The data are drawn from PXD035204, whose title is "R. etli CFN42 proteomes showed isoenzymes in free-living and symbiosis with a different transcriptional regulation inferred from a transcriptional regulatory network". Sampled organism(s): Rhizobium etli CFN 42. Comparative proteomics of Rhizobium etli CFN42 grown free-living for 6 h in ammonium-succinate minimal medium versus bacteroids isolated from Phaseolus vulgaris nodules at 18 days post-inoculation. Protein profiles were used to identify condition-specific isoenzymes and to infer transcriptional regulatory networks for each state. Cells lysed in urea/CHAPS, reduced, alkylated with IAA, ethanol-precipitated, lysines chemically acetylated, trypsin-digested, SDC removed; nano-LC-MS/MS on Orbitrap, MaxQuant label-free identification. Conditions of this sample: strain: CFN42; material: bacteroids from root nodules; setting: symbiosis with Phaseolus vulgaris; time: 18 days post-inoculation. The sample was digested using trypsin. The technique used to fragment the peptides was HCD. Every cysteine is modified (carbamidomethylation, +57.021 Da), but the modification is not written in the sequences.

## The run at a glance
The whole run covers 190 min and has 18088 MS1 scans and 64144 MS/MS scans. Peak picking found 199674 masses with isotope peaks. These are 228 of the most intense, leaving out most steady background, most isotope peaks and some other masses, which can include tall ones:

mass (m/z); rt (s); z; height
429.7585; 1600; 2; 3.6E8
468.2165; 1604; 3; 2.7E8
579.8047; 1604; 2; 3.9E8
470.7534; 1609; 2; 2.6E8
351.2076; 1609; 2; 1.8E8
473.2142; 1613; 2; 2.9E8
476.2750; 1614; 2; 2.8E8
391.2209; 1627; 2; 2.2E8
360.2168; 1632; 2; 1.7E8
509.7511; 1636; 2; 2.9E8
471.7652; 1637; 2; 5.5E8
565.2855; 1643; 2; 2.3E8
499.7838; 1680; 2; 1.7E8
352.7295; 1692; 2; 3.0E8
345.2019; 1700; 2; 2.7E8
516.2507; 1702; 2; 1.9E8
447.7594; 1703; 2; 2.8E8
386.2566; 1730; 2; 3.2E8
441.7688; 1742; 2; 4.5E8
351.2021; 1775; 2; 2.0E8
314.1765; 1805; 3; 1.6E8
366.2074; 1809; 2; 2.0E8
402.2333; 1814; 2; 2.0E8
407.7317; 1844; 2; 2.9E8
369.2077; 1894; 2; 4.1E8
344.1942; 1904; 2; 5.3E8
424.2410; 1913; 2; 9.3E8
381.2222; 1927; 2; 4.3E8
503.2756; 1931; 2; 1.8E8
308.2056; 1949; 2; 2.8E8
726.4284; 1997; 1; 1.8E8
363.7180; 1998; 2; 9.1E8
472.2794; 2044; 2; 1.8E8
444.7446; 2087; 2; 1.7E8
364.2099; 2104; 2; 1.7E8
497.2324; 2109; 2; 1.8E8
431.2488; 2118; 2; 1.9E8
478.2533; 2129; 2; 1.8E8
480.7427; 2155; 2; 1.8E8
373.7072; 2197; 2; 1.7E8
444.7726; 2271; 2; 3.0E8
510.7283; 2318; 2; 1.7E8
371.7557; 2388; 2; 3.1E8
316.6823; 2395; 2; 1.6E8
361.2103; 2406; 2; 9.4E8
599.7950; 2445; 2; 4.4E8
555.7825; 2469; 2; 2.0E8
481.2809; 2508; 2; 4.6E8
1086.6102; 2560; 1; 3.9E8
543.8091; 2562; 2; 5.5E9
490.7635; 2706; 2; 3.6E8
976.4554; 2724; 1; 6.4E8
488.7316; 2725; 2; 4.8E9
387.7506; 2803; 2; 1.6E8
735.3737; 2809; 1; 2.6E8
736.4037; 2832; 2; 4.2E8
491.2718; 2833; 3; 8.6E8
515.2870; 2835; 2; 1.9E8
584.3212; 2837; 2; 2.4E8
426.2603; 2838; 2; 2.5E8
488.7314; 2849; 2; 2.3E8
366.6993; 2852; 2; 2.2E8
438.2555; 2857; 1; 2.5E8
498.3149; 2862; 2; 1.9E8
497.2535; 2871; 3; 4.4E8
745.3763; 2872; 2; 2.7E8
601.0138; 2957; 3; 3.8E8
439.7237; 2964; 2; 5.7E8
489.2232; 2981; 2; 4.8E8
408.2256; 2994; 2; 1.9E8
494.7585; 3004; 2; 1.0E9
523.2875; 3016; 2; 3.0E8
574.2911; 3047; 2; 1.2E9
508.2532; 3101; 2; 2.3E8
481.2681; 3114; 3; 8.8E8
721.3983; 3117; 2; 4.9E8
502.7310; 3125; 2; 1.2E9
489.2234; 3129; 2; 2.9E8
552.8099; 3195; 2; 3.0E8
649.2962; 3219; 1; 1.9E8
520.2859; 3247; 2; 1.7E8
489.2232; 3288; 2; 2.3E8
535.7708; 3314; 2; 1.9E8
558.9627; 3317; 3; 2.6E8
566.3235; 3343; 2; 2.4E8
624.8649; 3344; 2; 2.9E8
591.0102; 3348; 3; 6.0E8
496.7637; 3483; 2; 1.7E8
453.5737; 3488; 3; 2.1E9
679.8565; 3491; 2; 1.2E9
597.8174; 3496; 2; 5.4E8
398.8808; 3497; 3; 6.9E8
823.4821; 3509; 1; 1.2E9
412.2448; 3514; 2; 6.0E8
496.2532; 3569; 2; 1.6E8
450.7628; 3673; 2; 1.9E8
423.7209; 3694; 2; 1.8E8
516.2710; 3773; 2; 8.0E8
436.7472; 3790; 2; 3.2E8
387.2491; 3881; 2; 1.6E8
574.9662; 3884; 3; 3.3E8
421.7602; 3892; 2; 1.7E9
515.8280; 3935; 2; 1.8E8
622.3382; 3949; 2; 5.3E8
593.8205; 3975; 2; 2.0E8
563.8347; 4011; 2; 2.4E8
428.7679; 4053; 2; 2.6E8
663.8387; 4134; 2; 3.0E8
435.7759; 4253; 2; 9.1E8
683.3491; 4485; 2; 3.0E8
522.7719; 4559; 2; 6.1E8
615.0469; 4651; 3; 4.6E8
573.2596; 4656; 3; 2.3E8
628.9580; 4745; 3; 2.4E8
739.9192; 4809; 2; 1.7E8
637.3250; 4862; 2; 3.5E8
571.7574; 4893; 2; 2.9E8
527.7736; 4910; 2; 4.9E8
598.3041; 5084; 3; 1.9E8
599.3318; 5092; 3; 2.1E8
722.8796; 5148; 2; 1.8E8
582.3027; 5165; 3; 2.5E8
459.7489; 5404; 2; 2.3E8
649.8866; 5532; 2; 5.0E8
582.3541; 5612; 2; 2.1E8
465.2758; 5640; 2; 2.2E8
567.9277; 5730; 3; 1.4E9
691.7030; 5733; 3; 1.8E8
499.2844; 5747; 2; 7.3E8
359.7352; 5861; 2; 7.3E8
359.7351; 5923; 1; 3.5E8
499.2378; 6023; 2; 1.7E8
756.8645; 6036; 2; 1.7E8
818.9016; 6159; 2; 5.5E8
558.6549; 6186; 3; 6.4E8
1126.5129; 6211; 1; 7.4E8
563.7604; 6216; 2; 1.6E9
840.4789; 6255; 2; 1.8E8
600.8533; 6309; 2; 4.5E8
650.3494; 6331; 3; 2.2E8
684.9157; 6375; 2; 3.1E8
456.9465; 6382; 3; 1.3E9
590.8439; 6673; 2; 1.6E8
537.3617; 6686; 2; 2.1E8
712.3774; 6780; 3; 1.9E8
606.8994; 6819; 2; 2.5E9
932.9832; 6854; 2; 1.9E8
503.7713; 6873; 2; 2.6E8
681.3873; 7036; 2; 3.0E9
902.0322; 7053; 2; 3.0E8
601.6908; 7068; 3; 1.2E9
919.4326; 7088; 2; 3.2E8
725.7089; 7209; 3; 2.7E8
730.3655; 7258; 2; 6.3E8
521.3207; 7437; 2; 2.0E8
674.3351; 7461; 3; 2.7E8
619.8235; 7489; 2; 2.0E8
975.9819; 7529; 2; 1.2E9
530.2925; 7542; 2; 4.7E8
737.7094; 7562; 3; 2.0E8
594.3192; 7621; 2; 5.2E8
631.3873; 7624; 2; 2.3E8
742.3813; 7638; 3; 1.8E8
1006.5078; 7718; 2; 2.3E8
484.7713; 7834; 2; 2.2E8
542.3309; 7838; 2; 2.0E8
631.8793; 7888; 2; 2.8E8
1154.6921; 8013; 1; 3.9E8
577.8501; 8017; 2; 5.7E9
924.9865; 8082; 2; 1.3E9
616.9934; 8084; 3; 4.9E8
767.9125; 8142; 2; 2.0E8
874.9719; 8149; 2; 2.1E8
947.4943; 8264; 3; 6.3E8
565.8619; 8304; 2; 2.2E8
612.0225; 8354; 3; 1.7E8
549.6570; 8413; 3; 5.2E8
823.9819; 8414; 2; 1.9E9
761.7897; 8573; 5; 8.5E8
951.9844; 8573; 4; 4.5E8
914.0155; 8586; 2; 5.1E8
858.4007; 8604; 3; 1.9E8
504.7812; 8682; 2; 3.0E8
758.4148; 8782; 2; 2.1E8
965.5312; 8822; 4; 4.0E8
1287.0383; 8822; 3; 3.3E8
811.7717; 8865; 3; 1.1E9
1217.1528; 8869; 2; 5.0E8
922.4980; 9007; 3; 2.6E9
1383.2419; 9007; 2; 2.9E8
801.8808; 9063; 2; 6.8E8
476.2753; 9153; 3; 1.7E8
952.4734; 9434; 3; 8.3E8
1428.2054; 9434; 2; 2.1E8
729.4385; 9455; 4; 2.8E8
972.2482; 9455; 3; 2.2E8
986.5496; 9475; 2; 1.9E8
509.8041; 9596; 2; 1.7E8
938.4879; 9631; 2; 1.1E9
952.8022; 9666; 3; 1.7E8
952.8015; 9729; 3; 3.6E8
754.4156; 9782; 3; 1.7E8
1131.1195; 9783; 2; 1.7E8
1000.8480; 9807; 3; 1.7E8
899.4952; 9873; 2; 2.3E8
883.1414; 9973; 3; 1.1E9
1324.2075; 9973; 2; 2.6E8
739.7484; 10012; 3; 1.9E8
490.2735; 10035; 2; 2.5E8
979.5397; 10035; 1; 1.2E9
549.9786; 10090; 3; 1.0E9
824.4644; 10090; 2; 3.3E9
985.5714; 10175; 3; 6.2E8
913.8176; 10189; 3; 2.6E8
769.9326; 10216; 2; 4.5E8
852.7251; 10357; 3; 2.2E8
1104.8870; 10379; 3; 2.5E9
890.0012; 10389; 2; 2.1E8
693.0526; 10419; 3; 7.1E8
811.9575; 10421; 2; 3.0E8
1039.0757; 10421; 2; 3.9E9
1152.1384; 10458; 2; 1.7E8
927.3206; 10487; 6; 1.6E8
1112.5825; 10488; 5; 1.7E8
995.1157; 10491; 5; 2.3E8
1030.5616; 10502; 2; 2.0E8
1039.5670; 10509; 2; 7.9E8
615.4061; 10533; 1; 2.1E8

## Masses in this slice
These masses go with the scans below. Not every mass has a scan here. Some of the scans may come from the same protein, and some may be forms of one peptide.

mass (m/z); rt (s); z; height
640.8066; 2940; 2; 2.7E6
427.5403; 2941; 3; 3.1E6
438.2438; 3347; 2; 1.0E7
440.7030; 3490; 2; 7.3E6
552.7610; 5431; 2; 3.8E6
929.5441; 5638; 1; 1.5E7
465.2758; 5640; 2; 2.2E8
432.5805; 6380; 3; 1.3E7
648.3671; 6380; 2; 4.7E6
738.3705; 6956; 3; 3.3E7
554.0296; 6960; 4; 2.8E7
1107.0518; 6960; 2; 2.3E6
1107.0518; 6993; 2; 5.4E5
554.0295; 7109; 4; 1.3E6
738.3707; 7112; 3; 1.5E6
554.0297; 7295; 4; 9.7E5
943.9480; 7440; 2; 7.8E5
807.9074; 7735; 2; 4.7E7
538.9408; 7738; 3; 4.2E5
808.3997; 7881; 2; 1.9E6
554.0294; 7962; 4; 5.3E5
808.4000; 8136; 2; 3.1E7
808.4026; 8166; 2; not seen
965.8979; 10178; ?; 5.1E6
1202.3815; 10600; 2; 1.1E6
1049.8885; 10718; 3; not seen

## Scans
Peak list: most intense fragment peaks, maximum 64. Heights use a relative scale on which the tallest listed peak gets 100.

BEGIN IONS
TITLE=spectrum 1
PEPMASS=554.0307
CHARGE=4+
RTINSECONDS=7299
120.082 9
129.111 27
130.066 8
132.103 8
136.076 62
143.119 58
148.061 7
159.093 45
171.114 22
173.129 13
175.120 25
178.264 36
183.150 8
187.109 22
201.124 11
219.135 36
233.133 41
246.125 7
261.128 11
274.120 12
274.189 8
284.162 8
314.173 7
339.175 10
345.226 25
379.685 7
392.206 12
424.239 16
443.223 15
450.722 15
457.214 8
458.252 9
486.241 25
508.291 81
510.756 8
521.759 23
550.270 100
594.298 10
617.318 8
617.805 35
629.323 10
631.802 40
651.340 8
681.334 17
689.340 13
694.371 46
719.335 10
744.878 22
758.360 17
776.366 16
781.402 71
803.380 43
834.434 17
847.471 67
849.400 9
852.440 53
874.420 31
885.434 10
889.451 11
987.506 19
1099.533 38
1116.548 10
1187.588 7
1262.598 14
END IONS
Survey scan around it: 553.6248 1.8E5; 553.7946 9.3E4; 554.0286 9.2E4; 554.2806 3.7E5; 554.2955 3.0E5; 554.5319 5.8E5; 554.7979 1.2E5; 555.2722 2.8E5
Fragment ions: [(550.270, "b12^2"), (508.291, "y4"), (781.402, "y6"), (136.076, "imm Y"), (143.119, "internal VA-CO"), (852.440, "y7"), (694.371, "y5"), (159.093, "imm W"), (631.802, "b13^2"), (1099.533, "b12"), (486.241, "b10^2"), (175.120, "y1"), (345.226, "y3"), (521.759, "b11^2"), (187.109, "a2"), (171.114, "internal VA"), (681.334, "b14^2"), (834.434, "y7-H2O"), (450.722, "b9^2"), (1262.598, "b13"), (274.120, "internal SW"), (339.175, "y5-NH3^2"), (274.189, "y2"), (284.162, "a3"), (246.125, "internal SW-CO")]
Peptide call: DVPHSHGVAAAGYVASWYAVR - 0.99

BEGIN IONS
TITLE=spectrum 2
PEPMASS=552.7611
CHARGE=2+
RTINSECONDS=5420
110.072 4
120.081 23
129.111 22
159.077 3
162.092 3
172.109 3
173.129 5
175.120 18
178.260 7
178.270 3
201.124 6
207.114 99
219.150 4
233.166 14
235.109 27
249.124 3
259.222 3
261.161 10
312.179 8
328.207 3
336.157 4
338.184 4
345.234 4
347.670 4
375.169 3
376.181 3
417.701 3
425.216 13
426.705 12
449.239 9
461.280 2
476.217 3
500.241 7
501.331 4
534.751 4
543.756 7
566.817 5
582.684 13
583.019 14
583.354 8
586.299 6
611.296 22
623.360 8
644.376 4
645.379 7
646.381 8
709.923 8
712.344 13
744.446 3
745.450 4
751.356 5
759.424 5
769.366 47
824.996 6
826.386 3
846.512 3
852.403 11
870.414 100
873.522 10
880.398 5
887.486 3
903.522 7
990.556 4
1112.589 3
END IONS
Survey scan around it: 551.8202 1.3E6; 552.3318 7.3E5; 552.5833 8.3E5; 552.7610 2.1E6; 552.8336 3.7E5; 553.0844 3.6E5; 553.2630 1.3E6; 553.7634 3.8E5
Fragment ions: [(870.414, "y7"), (207.114, "a2"), (769.366, "y6"), (235.109, "b2"), (120.081, "imm F"), (611.296, "y4"), (175.120, "y1"), (712.344, "y5"), (425.216, "y3"), (426.705, "y7-H2O^2"), (852.403, "y7-H2O"), (543.756, "parent-H2O^2"), (500.241, "y8-H2O^2"), (751.356, "y6-H2O"), (336.157, "b3"), (338.184, "y2"), (347.670, "y5-H2O^2"), (375.169, "b4-H2O"), (159.077, "internal TG"), (476.217, "b5-H2O"), (376.181, "y6-H2O^2"), (249.124, "internal FT")]
Peptide call: SFTGTWSYR - 0.99

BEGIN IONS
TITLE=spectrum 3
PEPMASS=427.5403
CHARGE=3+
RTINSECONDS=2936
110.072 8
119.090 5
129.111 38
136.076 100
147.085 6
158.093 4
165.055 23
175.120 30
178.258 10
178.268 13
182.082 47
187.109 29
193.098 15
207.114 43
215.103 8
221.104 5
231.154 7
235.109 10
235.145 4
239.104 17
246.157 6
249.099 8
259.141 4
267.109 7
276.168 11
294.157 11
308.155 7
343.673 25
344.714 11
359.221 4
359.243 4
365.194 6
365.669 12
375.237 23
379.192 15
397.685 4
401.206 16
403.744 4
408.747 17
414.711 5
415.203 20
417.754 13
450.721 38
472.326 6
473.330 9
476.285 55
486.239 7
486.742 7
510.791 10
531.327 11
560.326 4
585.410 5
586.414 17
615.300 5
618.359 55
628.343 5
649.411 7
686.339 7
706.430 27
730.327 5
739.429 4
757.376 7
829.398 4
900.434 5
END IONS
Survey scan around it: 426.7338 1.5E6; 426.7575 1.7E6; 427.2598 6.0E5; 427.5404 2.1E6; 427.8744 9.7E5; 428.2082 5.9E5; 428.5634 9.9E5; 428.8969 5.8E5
Fragment ions: [(136.076, "imm Y"), (182.082, "y1"), (450.721, "b9^2"), (187.109, "a2"), (415.203, "b8^2"), (239.104, "y2"), (365.669, "b7^2"), (294.157, "internal HGV"), (110.072, "imm H"), (215.103, "b2"), (486.742, "b10^2 13C"), (486.239, "b10^2"), (365.194, "internal HGVA"), (730.327, "b7"), (615.300, "internal PHSHGV"), (900.434, "b9"), (829.398, "b8")]
Peptide call: DVPHSHGVAAAGY - 0.99

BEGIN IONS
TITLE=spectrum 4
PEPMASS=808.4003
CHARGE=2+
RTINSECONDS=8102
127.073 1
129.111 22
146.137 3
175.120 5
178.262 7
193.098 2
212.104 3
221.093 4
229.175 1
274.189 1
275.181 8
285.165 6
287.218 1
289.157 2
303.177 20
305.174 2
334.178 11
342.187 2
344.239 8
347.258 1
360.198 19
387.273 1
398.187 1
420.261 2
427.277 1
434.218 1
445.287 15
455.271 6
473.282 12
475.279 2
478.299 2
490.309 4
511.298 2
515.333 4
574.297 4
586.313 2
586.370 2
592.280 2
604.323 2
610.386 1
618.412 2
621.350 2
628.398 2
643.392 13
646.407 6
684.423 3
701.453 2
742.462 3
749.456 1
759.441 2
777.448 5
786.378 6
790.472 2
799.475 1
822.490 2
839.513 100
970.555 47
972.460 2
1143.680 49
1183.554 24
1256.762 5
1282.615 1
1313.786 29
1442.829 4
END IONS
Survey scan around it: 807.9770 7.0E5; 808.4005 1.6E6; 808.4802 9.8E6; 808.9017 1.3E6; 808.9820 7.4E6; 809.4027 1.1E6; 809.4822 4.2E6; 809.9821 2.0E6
Fragment ions: [(1183.554, "y10"), (303.177, "y2"), (334.178, "b3"), (786.378, "y7"), (175.120, "y1"), (221.093, "b2"), (574.297, "y5"), (592.280, "y10^2"), (972.460, "y8"), (193.098, "a2"), (1282.615, "y11")]
Peptide call: GYIVPNWPN(+0.98)GVDQR - 0.98

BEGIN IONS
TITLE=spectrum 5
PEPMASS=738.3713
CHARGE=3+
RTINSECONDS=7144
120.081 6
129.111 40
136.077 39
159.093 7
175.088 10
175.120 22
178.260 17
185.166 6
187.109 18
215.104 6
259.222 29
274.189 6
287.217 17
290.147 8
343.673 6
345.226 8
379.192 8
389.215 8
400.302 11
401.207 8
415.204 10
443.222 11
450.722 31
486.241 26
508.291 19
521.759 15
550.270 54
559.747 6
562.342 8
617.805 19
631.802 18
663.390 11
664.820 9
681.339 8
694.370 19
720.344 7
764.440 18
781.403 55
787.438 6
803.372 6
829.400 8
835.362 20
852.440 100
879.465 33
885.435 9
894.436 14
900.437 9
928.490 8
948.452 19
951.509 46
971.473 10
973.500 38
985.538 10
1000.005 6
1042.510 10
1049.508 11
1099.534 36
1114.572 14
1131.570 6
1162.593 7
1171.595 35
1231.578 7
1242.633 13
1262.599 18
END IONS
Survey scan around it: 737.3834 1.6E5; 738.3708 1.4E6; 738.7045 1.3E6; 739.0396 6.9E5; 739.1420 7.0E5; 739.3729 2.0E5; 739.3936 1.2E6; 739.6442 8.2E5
Same neutral mass as scan 1, in a different charge state, but 3 min earlier. The peaks in common include scan 1's b14^2, y1, y2, y3, y4, y5, y6 and y7.
Fragment ions: [(852.440, "y7"), (781.403, "y6"), (550.270, "b12^2"), (951.509, "y8"), (136.077, "imm Y"), (1099.534, "b12"), (1171.595, "y10"), (450.722, "b9^2"), (486.241, "b10^2"), (175.120, "y1"), (694.370, "y5"), (508.291, "y4"), (1262.599, "b13"), (631.802, "b13^2"), (187.109, "a2"), (521.759, "b11^2"), (1114.572, "y9"), (1242.633, "y11"), (415.204, "b8^2"), (1042.510, "b11"), (971.473, "b10"), (900.437, "b9"), (345.226, "y3"), (829.400, "b8"), (681.339, "b14^2"), (159.093, "imm W"), (215.104, "b2"), (1000.005, "y19^2"), (274.189, "y2")]
Peptide call: DVPHSHGVAAAGYVASWYAVR - 0.99

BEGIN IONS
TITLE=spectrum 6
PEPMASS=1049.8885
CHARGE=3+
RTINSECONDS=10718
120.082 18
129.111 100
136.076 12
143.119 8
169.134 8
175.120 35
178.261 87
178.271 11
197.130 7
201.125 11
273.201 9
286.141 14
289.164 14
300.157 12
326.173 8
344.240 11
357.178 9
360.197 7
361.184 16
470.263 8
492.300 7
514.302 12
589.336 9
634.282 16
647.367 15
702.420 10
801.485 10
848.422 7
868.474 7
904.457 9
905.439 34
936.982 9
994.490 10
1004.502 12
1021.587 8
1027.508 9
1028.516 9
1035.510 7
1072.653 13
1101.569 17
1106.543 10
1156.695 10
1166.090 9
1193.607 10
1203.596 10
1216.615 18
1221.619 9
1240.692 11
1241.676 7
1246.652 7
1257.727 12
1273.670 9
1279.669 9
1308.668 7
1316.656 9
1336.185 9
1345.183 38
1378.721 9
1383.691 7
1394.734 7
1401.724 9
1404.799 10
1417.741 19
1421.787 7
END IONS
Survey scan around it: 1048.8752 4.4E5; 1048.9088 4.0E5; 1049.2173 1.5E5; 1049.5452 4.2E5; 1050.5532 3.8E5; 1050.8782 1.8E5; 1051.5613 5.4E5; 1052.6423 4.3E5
Fragment ions: [(175.120, "y1"), (120.082, "imm F"), (1072.653, "y10"), (1257.727, "y12"), (1240.692, "y12-NH3"), (201.125, "b2"), (702.420, "y6"), (1404.799, "y13"), (801.485, "y7"), (589.336, "y5")]
Peptide call: SLINNPDLSVDFNALEFGQGTLVLTELAR as its M+1 isotope - 0.85

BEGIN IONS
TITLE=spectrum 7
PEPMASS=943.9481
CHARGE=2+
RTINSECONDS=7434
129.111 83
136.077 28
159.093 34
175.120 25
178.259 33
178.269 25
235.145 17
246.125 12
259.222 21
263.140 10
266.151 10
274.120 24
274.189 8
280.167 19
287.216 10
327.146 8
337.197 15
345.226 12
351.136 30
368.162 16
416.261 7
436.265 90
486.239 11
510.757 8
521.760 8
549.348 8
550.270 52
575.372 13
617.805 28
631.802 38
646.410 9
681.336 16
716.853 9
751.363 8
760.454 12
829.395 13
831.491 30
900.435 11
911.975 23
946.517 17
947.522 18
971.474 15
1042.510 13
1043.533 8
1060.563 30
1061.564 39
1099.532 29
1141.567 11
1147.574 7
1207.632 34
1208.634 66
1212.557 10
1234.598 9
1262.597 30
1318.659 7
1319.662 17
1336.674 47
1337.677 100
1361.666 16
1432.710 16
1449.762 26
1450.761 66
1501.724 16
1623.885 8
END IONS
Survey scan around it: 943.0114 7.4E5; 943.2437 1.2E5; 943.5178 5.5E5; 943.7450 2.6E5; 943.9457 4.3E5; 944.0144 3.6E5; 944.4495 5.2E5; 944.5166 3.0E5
Against scan 5, the neutral mass is about 326.21 Da lighter. The peaks in common include scan 5's b10^2, b11, b11^2, b12, b12^2, b13, b13^2 and b14^2. Shifted by that mass: scan 5's y5 to 368.162 (y2 here).
Fragment ions: [(550.270, "b12^2"), (631.802, "b13^2"), (159.093, "imm W"), (1262.597, "b13"), (1099.532, "b12"), (136.077, "imm Y"), (1501.724, "b16-H2O"), (368.162, "y2"), (1432.710, "b15"), (1361.666, "b14"), (681.336, "b14^2"), (971.474, "b10"), (1042.510, "b11"), (829.395, "b8"), (900.435, "b9"), (486.239, "b10^2"), (1234.598, "a13"), (716.853, "b15^2"), (751.363, "b16-H2O^2"), (521.760, "b11^2")]
Peptide call: DVPHSHGVAAAGYVASWY - 0.99

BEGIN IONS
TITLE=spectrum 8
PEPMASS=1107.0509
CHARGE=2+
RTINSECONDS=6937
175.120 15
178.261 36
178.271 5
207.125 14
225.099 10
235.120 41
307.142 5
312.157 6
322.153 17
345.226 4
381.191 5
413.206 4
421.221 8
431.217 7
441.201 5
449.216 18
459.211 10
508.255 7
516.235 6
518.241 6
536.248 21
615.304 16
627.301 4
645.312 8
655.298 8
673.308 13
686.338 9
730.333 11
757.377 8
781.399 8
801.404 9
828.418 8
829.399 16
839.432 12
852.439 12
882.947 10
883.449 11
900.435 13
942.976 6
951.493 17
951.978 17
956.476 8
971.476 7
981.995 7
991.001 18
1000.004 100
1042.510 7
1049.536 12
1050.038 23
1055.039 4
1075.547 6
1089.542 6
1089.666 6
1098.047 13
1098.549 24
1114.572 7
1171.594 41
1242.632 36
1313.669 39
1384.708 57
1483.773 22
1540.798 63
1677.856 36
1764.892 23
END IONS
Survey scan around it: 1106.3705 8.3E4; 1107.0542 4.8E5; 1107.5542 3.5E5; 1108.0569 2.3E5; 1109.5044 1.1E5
Same neutral mass as scan 5, in a different charge state, but 3 min earlier. The peaks in common include scan 5's y1, y3, y6, y7, y9, y10, y11 and y19^2.
Fragment ions: [(1000.004, "y19^2"), (1540.798, "y15"), (1384.708, "y13"), (1171.594, "y10"), (235.120, "internal PH"), (1313.669, "y12"), (1242.632, "y11"), (1677.856, "y16"), (1098.549, "parent-H2O^2 13C"), (1050.038, "y20^2 13C"), (1764.892, "y17"), (1483.773, "y14"), (536.248, "b5"), (449.216, "b4"), (991.001, "y19-H2O^2"), (322.153, "internal PHS"), (829.399, "b8"), (615.304, "internal PHSHGV"), (175.120, "y1"), (207.125, "internal PH-CO"), (673.308, "b6"), (900.435, "b9"), (1098.047, "parent-H2O^2"), (852.439, "y7"), (839.432, "y16^2"), (1049.536, "y20^2"), (883.449, "y17^2 13C"), (730.333, "b7"), (225.099, "internal HS"), (459.211, "internal PHSH"), (882.947, "y17^2"), (801.404, "a8"), (781.399, "y6"), (645.312, "a6"), (655.298, "b6-H2O"), (421.221, "a4"), (1042.510, "b11"), (508.255, "a5"), (1114.572, "y9"), (971.476, "b10"), (518.241, "b5-H2O"), (516.235, "internal PHSHG"), (312.157, "b3"), (381.191, "internal SHGV"), (345.226, "y3")]
Peptide call: DVPHSHGVAAAGYVASWYAVR - 0.99

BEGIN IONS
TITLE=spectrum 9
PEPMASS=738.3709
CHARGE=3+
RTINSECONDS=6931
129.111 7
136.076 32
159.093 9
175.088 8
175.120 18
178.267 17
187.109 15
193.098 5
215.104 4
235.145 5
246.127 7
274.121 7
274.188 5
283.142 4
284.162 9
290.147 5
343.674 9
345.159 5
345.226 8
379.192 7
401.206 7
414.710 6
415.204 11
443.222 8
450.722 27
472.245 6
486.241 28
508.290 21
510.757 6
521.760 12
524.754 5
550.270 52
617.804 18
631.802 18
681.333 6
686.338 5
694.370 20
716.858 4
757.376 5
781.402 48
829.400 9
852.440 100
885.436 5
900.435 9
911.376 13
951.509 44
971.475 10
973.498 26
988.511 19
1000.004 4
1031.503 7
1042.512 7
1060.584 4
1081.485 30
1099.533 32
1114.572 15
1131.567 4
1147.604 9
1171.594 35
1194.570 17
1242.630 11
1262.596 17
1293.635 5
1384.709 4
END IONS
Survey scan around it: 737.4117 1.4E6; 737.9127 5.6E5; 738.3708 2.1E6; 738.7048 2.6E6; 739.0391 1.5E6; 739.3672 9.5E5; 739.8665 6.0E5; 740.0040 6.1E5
Same precursor as scan 5, but 4 min earlier. The peaks in common include scan 5's y5, y6, y7, y8, y9, y10, y11 and y19^2.
Fragment ions: [(852.440, "y7"), (550.270, "b12^2"), (781.402, "y6"), (951.509, "y8"), (1171.594, "y10"), (1099.533, "b12"), (136.076, "imm Y"), (486.241, "b10^2"), (450.722, "b9^2"), (508.290, "y4"), (694.370, "y5"), (631.802, "b13^2"), (175.120, "y1"), (1262.596, "b13"), (187.109, "a2"), (1114.572, "y9"), (521.760, "b11^2"), (1242.630, "y11"), (415.204, "b8^2"), (971.475, "b10"), (159.093, "imm W"), (829.400, "b8"), (284.162, "a3"), (900.435, "b9"), (345.226, "y3"), (274.121, "internal SW"), (1042.512, "b11"), (681.333, "b14^2"), (345.159, "internal ASW"), (274.188, "y2"), (716.858, "b15^2"), (215.104, "b2"), (1384.709, "y13"), (1000.004, "y19^2")]
Peptide call: DVPHSHGVAAAGYVASWYAVR - 0.99
Apparently also in the isolation window: SPVLGIYDEDVDR/2 at m/z 739.37, with y2 290.147, y7 911.376, y9 1081.485, y10 1194.570, y11 1293.635

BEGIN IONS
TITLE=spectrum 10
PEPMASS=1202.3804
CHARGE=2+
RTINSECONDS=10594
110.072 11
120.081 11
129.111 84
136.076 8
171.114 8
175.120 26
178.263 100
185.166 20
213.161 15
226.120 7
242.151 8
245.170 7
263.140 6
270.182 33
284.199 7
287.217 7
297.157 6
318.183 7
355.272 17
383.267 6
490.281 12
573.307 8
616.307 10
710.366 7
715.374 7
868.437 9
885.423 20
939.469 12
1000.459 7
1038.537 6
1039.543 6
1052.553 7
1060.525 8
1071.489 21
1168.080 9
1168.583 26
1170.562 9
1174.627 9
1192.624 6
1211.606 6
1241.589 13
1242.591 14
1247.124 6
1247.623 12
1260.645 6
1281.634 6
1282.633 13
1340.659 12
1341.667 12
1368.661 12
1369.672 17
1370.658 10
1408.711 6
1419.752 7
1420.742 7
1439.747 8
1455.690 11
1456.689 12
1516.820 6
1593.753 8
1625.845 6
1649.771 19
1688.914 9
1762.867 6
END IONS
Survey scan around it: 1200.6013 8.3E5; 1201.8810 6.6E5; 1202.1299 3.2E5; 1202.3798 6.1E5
Fragment ions: -
Peptide call: not identified

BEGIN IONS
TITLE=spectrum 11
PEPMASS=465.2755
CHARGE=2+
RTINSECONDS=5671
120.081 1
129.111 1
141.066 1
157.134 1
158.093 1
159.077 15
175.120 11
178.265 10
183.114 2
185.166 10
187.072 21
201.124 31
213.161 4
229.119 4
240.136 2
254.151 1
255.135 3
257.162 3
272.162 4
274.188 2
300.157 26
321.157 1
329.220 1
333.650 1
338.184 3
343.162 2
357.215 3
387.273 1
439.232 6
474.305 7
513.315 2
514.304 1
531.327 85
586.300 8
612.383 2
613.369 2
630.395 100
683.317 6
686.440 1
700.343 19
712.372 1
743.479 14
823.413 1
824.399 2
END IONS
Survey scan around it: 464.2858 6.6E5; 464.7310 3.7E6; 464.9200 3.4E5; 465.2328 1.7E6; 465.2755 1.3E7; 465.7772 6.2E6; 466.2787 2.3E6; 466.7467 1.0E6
Fragment ions: [(630.395, "y6"), (531.327, "y5"), (201.124, "internal SI"), (300.157, "b3"), (187.072, "b2"), (159.077, "a2"), (743.479, "y7"), (175.120, "y1"), (185.166, "internal IV-CO"), (474.305, "y4"), (213.161, "internal IV"), (272.162, "a3"), (257.162, "y2-NH3"), (357.215, "internal IVGS"), (183.114, "internal SI-H2O"), (513.315, "y5-H2O"), (613.369, "y6-NH3"), (612.383, "y6-H2O"), (274.188, "y2"), (387.273, "y3"), (158.093, "y1-NH3"), (514.304, "y5-NH3")]
Peptide call: DAIVGSIVR - 0.99

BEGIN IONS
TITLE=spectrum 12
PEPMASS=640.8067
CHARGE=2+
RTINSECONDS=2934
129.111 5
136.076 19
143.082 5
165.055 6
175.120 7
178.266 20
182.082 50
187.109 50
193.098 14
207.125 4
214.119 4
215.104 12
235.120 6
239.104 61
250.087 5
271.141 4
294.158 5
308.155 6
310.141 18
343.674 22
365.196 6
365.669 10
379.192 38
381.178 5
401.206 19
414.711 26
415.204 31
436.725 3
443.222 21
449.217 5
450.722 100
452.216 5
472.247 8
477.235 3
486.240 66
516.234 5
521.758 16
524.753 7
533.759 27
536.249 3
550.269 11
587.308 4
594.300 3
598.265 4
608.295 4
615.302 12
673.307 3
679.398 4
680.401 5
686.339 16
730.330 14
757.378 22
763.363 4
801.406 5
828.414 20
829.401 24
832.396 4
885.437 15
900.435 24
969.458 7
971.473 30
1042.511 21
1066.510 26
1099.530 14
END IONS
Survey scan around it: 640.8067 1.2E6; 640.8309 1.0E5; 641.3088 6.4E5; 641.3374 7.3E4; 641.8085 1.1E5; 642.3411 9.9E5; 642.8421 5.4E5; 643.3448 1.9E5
The same neutral mass as scan 3, at another charge and at about the same time. Recurring here: that scan's b7^2, b8, b8^2, b9, b9^2, b10^2, y1 and y2.
Fragment ions: [(450.722, "b9^2"), (486.240, "b10^2"), (239.104, "y2"), (187.109, "a2"), (182.082, "y1"), (415.204, "b8^2"), (971.473, "b10"), (533.759, "y11^2"), (1066.510, "y11"), (900.435, "b9"), (829.401, "b8"), (1042.511, "b11"), (136.076, "imm Y"), (310.141, "y3"), (521.758, "b11^2"), (1099.530, "b12"), (730.330, "b7"), (215.104, "b2"), (615.302, "internal PHSHGV"), (550.269, "b12^2"), (365.669, "b7^2"), (524.753, "y11-H2O^2"), (969.458, "y10"), (365.196, "internal HGVA"), (235.120, "internal PH"), (381.178, "y4"), (452.216, "y5"), (801.406, "a8"), (143.082, "internal AA"), (294.158, "internal HGV"), (449.217, "b4"), (516.234, "internal PHSHG"), (832.396, "y9"), (271.141, "internal AAAG"), (214.119, "internal AAA"), (207.125, "internal PH-CO"), (673.307, "b6"), (477.235, "b10-H2O^2"), (536.249, "b5")]
Peptide call: DVPHSHGVAAAGY - 0.99

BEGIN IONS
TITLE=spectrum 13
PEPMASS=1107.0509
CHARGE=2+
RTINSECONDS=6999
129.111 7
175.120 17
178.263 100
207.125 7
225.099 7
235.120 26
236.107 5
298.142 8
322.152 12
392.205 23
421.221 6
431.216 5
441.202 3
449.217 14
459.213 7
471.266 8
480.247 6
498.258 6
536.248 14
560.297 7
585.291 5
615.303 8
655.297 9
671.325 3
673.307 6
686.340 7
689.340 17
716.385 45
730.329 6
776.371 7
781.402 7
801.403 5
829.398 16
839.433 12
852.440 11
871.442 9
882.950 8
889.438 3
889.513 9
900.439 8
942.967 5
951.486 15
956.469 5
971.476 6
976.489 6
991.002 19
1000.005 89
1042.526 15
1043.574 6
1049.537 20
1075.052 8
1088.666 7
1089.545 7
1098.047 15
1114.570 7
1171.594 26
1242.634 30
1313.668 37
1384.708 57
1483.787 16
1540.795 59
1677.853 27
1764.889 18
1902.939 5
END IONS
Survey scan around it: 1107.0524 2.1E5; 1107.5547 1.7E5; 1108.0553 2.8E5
The same precursor as scan 8. Recurring here: that scan's y14, y15, y16, y16^2, y17, y17^2, y19^2 and y20^2.
Fragment ions: [(1000.005, "y19^2"), (1540.795, "y15"), (1384.708, "y13"), (1313.668, "y12"), (1242.634, "y11"), (1677.853, "y16"), (235.120, "internal PH"), (1171.594, "y10"), (1049.537, "y20^2"), (991.002, "y19-H2O^2"), (1764.889, "y17"), (175.120, "y1"), (1483.787, "y14"), (829.398, "b8"), (1098.047, "parent-H2O^2"), (449.217, "b4"), (536.248, "b5"), (322.152, "internal PHS"), (839.433, "y16^2"), (852.440, "y7"), (655.297, "b6-H2O"), (900.439, "b9"), (882.950, "y17^2"), (615.303, "internal PHSHGV"), (225.099, "internal HS"), (1114.570, "y9"), (207.125, "internal PH-CO"), (781.402, "y6"), (459.213, "internal PHSH"), (730.329, "b7"), (971.476, "b10"), (421.221, "a4"), (673.307, "b6"), (942.967, "y18-NH3^2"), (801.403, "a8")]
Peptide call: DVPHSHGVAAAGYVASWYAVR - 0.99

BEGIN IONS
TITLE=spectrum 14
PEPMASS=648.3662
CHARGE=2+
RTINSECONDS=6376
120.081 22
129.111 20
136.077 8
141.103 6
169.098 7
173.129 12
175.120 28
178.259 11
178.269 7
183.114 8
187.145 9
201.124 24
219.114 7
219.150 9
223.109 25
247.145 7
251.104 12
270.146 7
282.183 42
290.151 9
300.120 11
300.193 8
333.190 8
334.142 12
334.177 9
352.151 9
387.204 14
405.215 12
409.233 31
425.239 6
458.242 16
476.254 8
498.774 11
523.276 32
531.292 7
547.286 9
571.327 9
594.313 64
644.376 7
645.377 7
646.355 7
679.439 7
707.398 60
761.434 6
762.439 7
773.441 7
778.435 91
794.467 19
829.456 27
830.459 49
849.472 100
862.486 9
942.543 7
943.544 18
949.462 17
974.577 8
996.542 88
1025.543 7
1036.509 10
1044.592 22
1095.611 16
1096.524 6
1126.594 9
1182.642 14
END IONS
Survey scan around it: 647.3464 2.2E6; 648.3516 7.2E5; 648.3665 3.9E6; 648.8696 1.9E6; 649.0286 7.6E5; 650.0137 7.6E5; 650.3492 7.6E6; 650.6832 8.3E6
Fragment ions: [(849.472, "y8"), (778.435, "y7"), (996.542, "y9"), (594.313, "y5"), (707.398, "y6"), (282.183, "b3-H2O"), (523.276, "y4"), (409.233, "y3"), (175.120, "y1"), (201.124, "b2"), (120.081, "imm F"), (1095.611, "y10"), (1182.642, "y11"), (405.215, "internal SVFA"), (173.129, "a2"), (498.774, "y9^2"), (334.177, "internal SVF"), (571.327, "b6-H2O"), (290.151, "internal FAA"), (219.150, "internal VF-CO"), (183.114, "b2-H2O"), (300.193, "b3"), (219.114, "internal FA"), (247.145, "internal VF"), (425.239, "y8^2")]
Peptide call: ISVFAALANPHR - 0.99
Apparently also in the isolation window: SYTLGQINELR/2 at m/z 647.35, with b2 251.104, b3 352.151, y4 531.292, y5 644.376, y7 829.456, y8 942.543

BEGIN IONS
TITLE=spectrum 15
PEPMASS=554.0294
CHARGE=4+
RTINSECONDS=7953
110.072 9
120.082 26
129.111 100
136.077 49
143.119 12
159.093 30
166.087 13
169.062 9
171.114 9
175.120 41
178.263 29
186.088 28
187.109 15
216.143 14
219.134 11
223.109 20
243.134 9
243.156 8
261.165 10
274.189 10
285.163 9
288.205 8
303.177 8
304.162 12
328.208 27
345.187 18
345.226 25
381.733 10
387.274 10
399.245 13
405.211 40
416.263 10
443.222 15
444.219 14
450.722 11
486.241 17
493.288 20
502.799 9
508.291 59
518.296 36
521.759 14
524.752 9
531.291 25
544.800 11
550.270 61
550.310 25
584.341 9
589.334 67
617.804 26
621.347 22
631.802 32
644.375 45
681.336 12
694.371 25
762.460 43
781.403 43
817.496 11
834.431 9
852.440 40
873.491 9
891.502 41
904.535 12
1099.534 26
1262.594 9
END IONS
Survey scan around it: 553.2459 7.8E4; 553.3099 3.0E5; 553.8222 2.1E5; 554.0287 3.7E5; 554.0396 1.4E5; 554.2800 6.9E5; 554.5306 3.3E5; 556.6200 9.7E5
Same neutral mass as scan 8, at another charge, but 17 min later. Recurring here: that scan's y1, y3, y6 and y7.
Fragment ions: [(550.270, "b12^2"), (508.291, "y4"), (136.077, "imm Y"), (781.403, "y6"), (175.120, "y1"), (852.440, "y7"), (631.802, "b13^2"), (159.093, "imm W"), (1099.534, "b12"), (345.226, "y3"), (694.371, "y5"), (486.241, "b10^2"), (187.109, "a2"), (521.759, "b11^2"), (681.336, "b14^2"), (450.722, "b9^2"), (274.189, "y2"), (1262.594, "b13"), (834.431, "y7-H2O"), (110.072, "imm H")]
Peptide call: DVPHSHGVAAAGYVASWYAVR - 0.99

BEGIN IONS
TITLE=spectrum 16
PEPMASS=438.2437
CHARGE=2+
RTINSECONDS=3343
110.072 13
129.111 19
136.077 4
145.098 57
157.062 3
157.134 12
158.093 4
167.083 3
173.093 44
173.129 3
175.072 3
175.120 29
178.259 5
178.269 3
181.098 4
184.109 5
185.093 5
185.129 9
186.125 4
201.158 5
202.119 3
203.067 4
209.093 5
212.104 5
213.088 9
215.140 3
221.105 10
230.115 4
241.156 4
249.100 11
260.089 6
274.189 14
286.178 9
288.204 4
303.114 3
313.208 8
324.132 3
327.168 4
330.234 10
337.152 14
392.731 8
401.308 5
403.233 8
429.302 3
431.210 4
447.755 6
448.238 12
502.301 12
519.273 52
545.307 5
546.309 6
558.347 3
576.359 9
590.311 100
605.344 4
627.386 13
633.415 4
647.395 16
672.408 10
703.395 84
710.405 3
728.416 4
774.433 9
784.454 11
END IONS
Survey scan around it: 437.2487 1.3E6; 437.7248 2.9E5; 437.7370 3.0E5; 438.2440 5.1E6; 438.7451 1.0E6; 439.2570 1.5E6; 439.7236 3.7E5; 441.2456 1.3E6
Fragment ions: [(590.311, "y5"), (703.395, "y6"), (145.098, "a2"), (519.273, "y4"), (173.093, "b2"), (175.120, "y1"), (157.134, "internal AL-CO"), (448.238, "y3"), (286.178, "b3"), (185.129, "internal AL"), (774.433, "y7"), (288.204, "y2"), (431.210, "y3-NH3"), (158.093, "y1-NH3"), (303.114, "internal AAC")]
Peptide call: TALAACIR - 0.99

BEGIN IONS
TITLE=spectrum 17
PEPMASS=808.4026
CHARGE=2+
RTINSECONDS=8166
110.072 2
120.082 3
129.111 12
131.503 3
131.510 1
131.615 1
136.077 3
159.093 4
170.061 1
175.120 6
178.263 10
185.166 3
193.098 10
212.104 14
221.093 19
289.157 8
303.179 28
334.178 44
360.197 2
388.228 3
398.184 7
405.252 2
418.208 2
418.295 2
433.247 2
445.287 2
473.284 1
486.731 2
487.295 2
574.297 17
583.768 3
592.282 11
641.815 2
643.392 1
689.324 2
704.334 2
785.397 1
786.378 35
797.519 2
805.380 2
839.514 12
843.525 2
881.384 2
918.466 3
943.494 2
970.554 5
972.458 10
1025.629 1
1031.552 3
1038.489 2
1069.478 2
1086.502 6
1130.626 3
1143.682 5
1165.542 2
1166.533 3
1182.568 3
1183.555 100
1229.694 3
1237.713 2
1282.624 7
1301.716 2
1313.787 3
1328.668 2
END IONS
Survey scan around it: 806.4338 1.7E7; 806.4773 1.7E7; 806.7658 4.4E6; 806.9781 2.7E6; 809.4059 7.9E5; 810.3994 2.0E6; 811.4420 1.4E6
The same precursor as scan 4. The peaks in common include that scan's y1, y2, y5, y7, y8, y10, y10^2 and y11.
Fragment ions: [(1183.555, "y10"), (334.178, "b3"), (786.378, "y7"), (303.179, "y2"), (221.093, "b2"), (574.297, "y5"), (212.104, "internal PN"), (592.282, "y10^2"), (193.098, "a2"), (972.458, "y8"), (398.184, "internal PNW"), (1282.624, "y11"), (175.120, "y1"), (1086.502, "y9"), (159.093, "imm W"), (1166.533, "y10-NH3"), (583.768, "y10-NH3^2"), (136.077, "imm Y"), (405.252, "a4"), (689.324, "y6"), (433.247, "b4"), (641.815, "y11^2"), (486.731, "y8^2"), (1165.542, "y10-H2O"), (418.208, "y3"), (1069.478, "y9-NH3")]
Peptide call: GYIVPNWPN(+0.98)GVDQR - 0.99

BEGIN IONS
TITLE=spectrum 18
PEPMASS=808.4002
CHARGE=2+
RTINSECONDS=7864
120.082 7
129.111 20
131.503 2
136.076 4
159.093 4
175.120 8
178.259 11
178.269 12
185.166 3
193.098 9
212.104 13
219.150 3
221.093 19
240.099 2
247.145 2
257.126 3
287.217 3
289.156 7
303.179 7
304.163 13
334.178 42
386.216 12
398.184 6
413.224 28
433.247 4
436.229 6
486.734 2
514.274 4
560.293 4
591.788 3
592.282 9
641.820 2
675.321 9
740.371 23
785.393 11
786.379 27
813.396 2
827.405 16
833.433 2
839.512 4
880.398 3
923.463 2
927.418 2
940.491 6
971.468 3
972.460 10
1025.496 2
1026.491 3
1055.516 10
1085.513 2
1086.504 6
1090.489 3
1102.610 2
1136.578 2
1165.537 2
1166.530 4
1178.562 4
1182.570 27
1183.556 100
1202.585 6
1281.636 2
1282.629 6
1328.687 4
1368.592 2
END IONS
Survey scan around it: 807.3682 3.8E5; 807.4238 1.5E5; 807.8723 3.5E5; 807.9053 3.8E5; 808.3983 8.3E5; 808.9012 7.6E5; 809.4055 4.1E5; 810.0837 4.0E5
Same precursor as scan 4, but 4 min earlier. Shared peaks include that scan's b3, y1, y2, y7, y8, y10, y10^2 and y11.
Fragment ions: [(1183.556, "y10"), (334.178, "b3"), (786.379, "y7"), (221.093, "b2"), (212.104, "internal PN"), (972.460, "y8"), (193.098, "a2"), (592.282, "y10^2"), (175.120, "y1"), (303.179, "y2"), (1282.629, "y11"), (398.184, "internal PNW"), (1086.504, "y9"), (136.076, "imm Y"), (1166.530, "y10-NH3"), (159.093, "imm W"), (433.247, "b4"), (1165.537, "y10-H2O"), (813.396, "b7-NH3"), (641.820, "y11^2"), (486.734, "y8^2")]
Peptide call: GYIVPNWPN(+0.98)GVDQR - 0.75; alternatively GYIVPNWPNGVDQ(+0.98)R - 0.20
The fragments leave the site open.

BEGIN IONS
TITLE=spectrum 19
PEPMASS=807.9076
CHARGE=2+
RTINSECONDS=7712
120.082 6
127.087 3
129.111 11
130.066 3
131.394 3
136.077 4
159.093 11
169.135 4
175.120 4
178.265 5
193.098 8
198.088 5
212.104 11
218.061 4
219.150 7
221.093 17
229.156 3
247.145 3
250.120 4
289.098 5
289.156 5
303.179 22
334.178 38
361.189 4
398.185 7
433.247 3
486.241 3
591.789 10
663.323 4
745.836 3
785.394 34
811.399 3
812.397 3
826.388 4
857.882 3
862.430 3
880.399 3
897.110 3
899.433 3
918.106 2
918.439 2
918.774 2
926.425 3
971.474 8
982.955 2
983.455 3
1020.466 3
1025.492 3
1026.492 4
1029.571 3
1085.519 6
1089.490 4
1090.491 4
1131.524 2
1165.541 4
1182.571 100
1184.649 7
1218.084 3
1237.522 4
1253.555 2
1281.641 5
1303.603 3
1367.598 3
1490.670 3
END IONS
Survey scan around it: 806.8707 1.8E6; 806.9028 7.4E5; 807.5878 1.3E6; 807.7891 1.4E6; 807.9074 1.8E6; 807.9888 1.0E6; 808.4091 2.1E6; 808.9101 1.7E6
Compared with scan 4, this peptide measures about 0.99 Da lighter. Recurring here: that scan's b2, b3, y1 and y2. Moved by the same mass, divided by the ion's charge: scan 4's y7 to 785.394, y8 to 971.474, y10 to 1182.571, y10^2 to 591.789, y11 to 1281.641.
Fragment ions: [(1182.571, "y10"), (334.178, "b3"), (785.394, "y7"), (303.179, "y2"), (221.093, "b2"), (212.104, "internal PN"), (159.093, "imm W"), (591.789, "y10^2"), (971.474, "y8"), (193.098, "a2"), (398.185, "internal PNW"), (1085.519, "y9"), (1281.641, "y11"), (175.120, "y1"), (1165.541, "y10-NH3"), (136.077, "imm Y"), (486.241, "y8^2"), (433.247, "b4")]
Peptide call: GYIVPNWPNGVDQR - 0.99

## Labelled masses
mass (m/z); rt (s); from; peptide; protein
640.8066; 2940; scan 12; DVPHSHGVAAAGY; Hypothetical conserved protein (Q8KKW4)
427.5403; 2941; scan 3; DVPHSHGVAAAGY; Hypothetical conserved protein (Q8KKW4)
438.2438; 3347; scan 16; TALAACIR; Probable hydrolase protein (Q2K8Z8)
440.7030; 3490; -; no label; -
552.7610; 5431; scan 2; SFTGTWSYR; Hypothetical conserved protein (Q8KKW4)
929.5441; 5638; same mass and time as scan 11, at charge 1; DAIVGSIVR; Hypothetical conserved protein (Q8KKW4)
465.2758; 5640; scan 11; DAIVGSIVR; Hypothetical conserved protein (Q8KKW4)
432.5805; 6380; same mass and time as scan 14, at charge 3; ISVFAALANPHR; Probable hydrolase protein (Q2K8Z8)
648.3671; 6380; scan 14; ISVFAALANPHR; Probable hydrolase protein (Q2K8Z8)
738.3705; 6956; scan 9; DVPHSHGVAAAGYVASWYAVR; Hypothetical conserved protein (Q8KKW4)
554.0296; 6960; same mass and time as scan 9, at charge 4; DVPHSHGVAAAGYVASWYAVR; Hypothetical conserved protein (Q8KKW4)
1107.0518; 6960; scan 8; DVPHSHGVAAAGYVASWYAVR; Hypothetical conserved protein (Q8KKW4)
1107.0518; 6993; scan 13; DVPHSHGVAAAGYVASWYAVR; Hypothetical conserved protein (Q8KKW4)
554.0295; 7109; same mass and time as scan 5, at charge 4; DVPHSHGVAAAGYVASWYAVR; Hypothetical conserved protein (Q8KKW4)
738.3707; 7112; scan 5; DVPHSHGVAAAGYVASWYAVR; Hypothetical conserved protein (Q8KKW4)
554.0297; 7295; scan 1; DVPHSHGVAAAGYVASWYAVR; Hypothetical conserved protein (Q8KKW4)
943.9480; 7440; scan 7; DVPHSHGVAAAGYVASWY; Hypothetical conserved protein (Q8KKW4)
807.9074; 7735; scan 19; GYIVPNWPNGVDQR; Hypothetical conserved protein (Q8KKW4)
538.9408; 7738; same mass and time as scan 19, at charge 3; GYIVPNWPNGVDQR; Hypothetical conserved protein (Q8KKW4)
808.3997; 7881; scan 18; GYIVPNWPN(+0.98)GVDQR (site uncertain); Hypothetical conserved protein (Q8KKW4)
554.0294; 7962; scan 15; DVPHSHGVAAAGYVASWYAVR; Hypothetical conserved protein (Q8KKW4)
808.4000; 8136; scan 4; GYIVPNWPN(+0.98)GVDQR; Hypothetical conserved protein (Q8KKW4)
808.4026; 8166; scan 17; GYIVPNWPN(+0.98)GVDQR; Hypothetical conserved protein (Q8KKW4)
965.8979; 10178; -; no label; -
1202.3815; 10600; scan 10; no label; -
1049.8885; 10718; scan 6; SLINNPDLSVDFNALEFGQGTLVLTELAR as its M+1 isotope; Hypothetical conserved protein (Q8KKW4)

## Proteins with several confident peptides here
- Scans 1, 2, 3, 4, 5, 6, 7, 8, 9, 11, 12, 13, 15, 17, 18 and 19: 7 peptides of Hypothetical conserved protein (RHE_PD00034, Q8KKW4). These scans cover residues 2-39 and 86-129 of its 130 residues.
- Scans 14 and 16: 2 peptides of Probable hydrolase protein (RHE_CH01902, Q2K8Z8). These scans cover residues 113-124 and 179-186 of its 261 residues.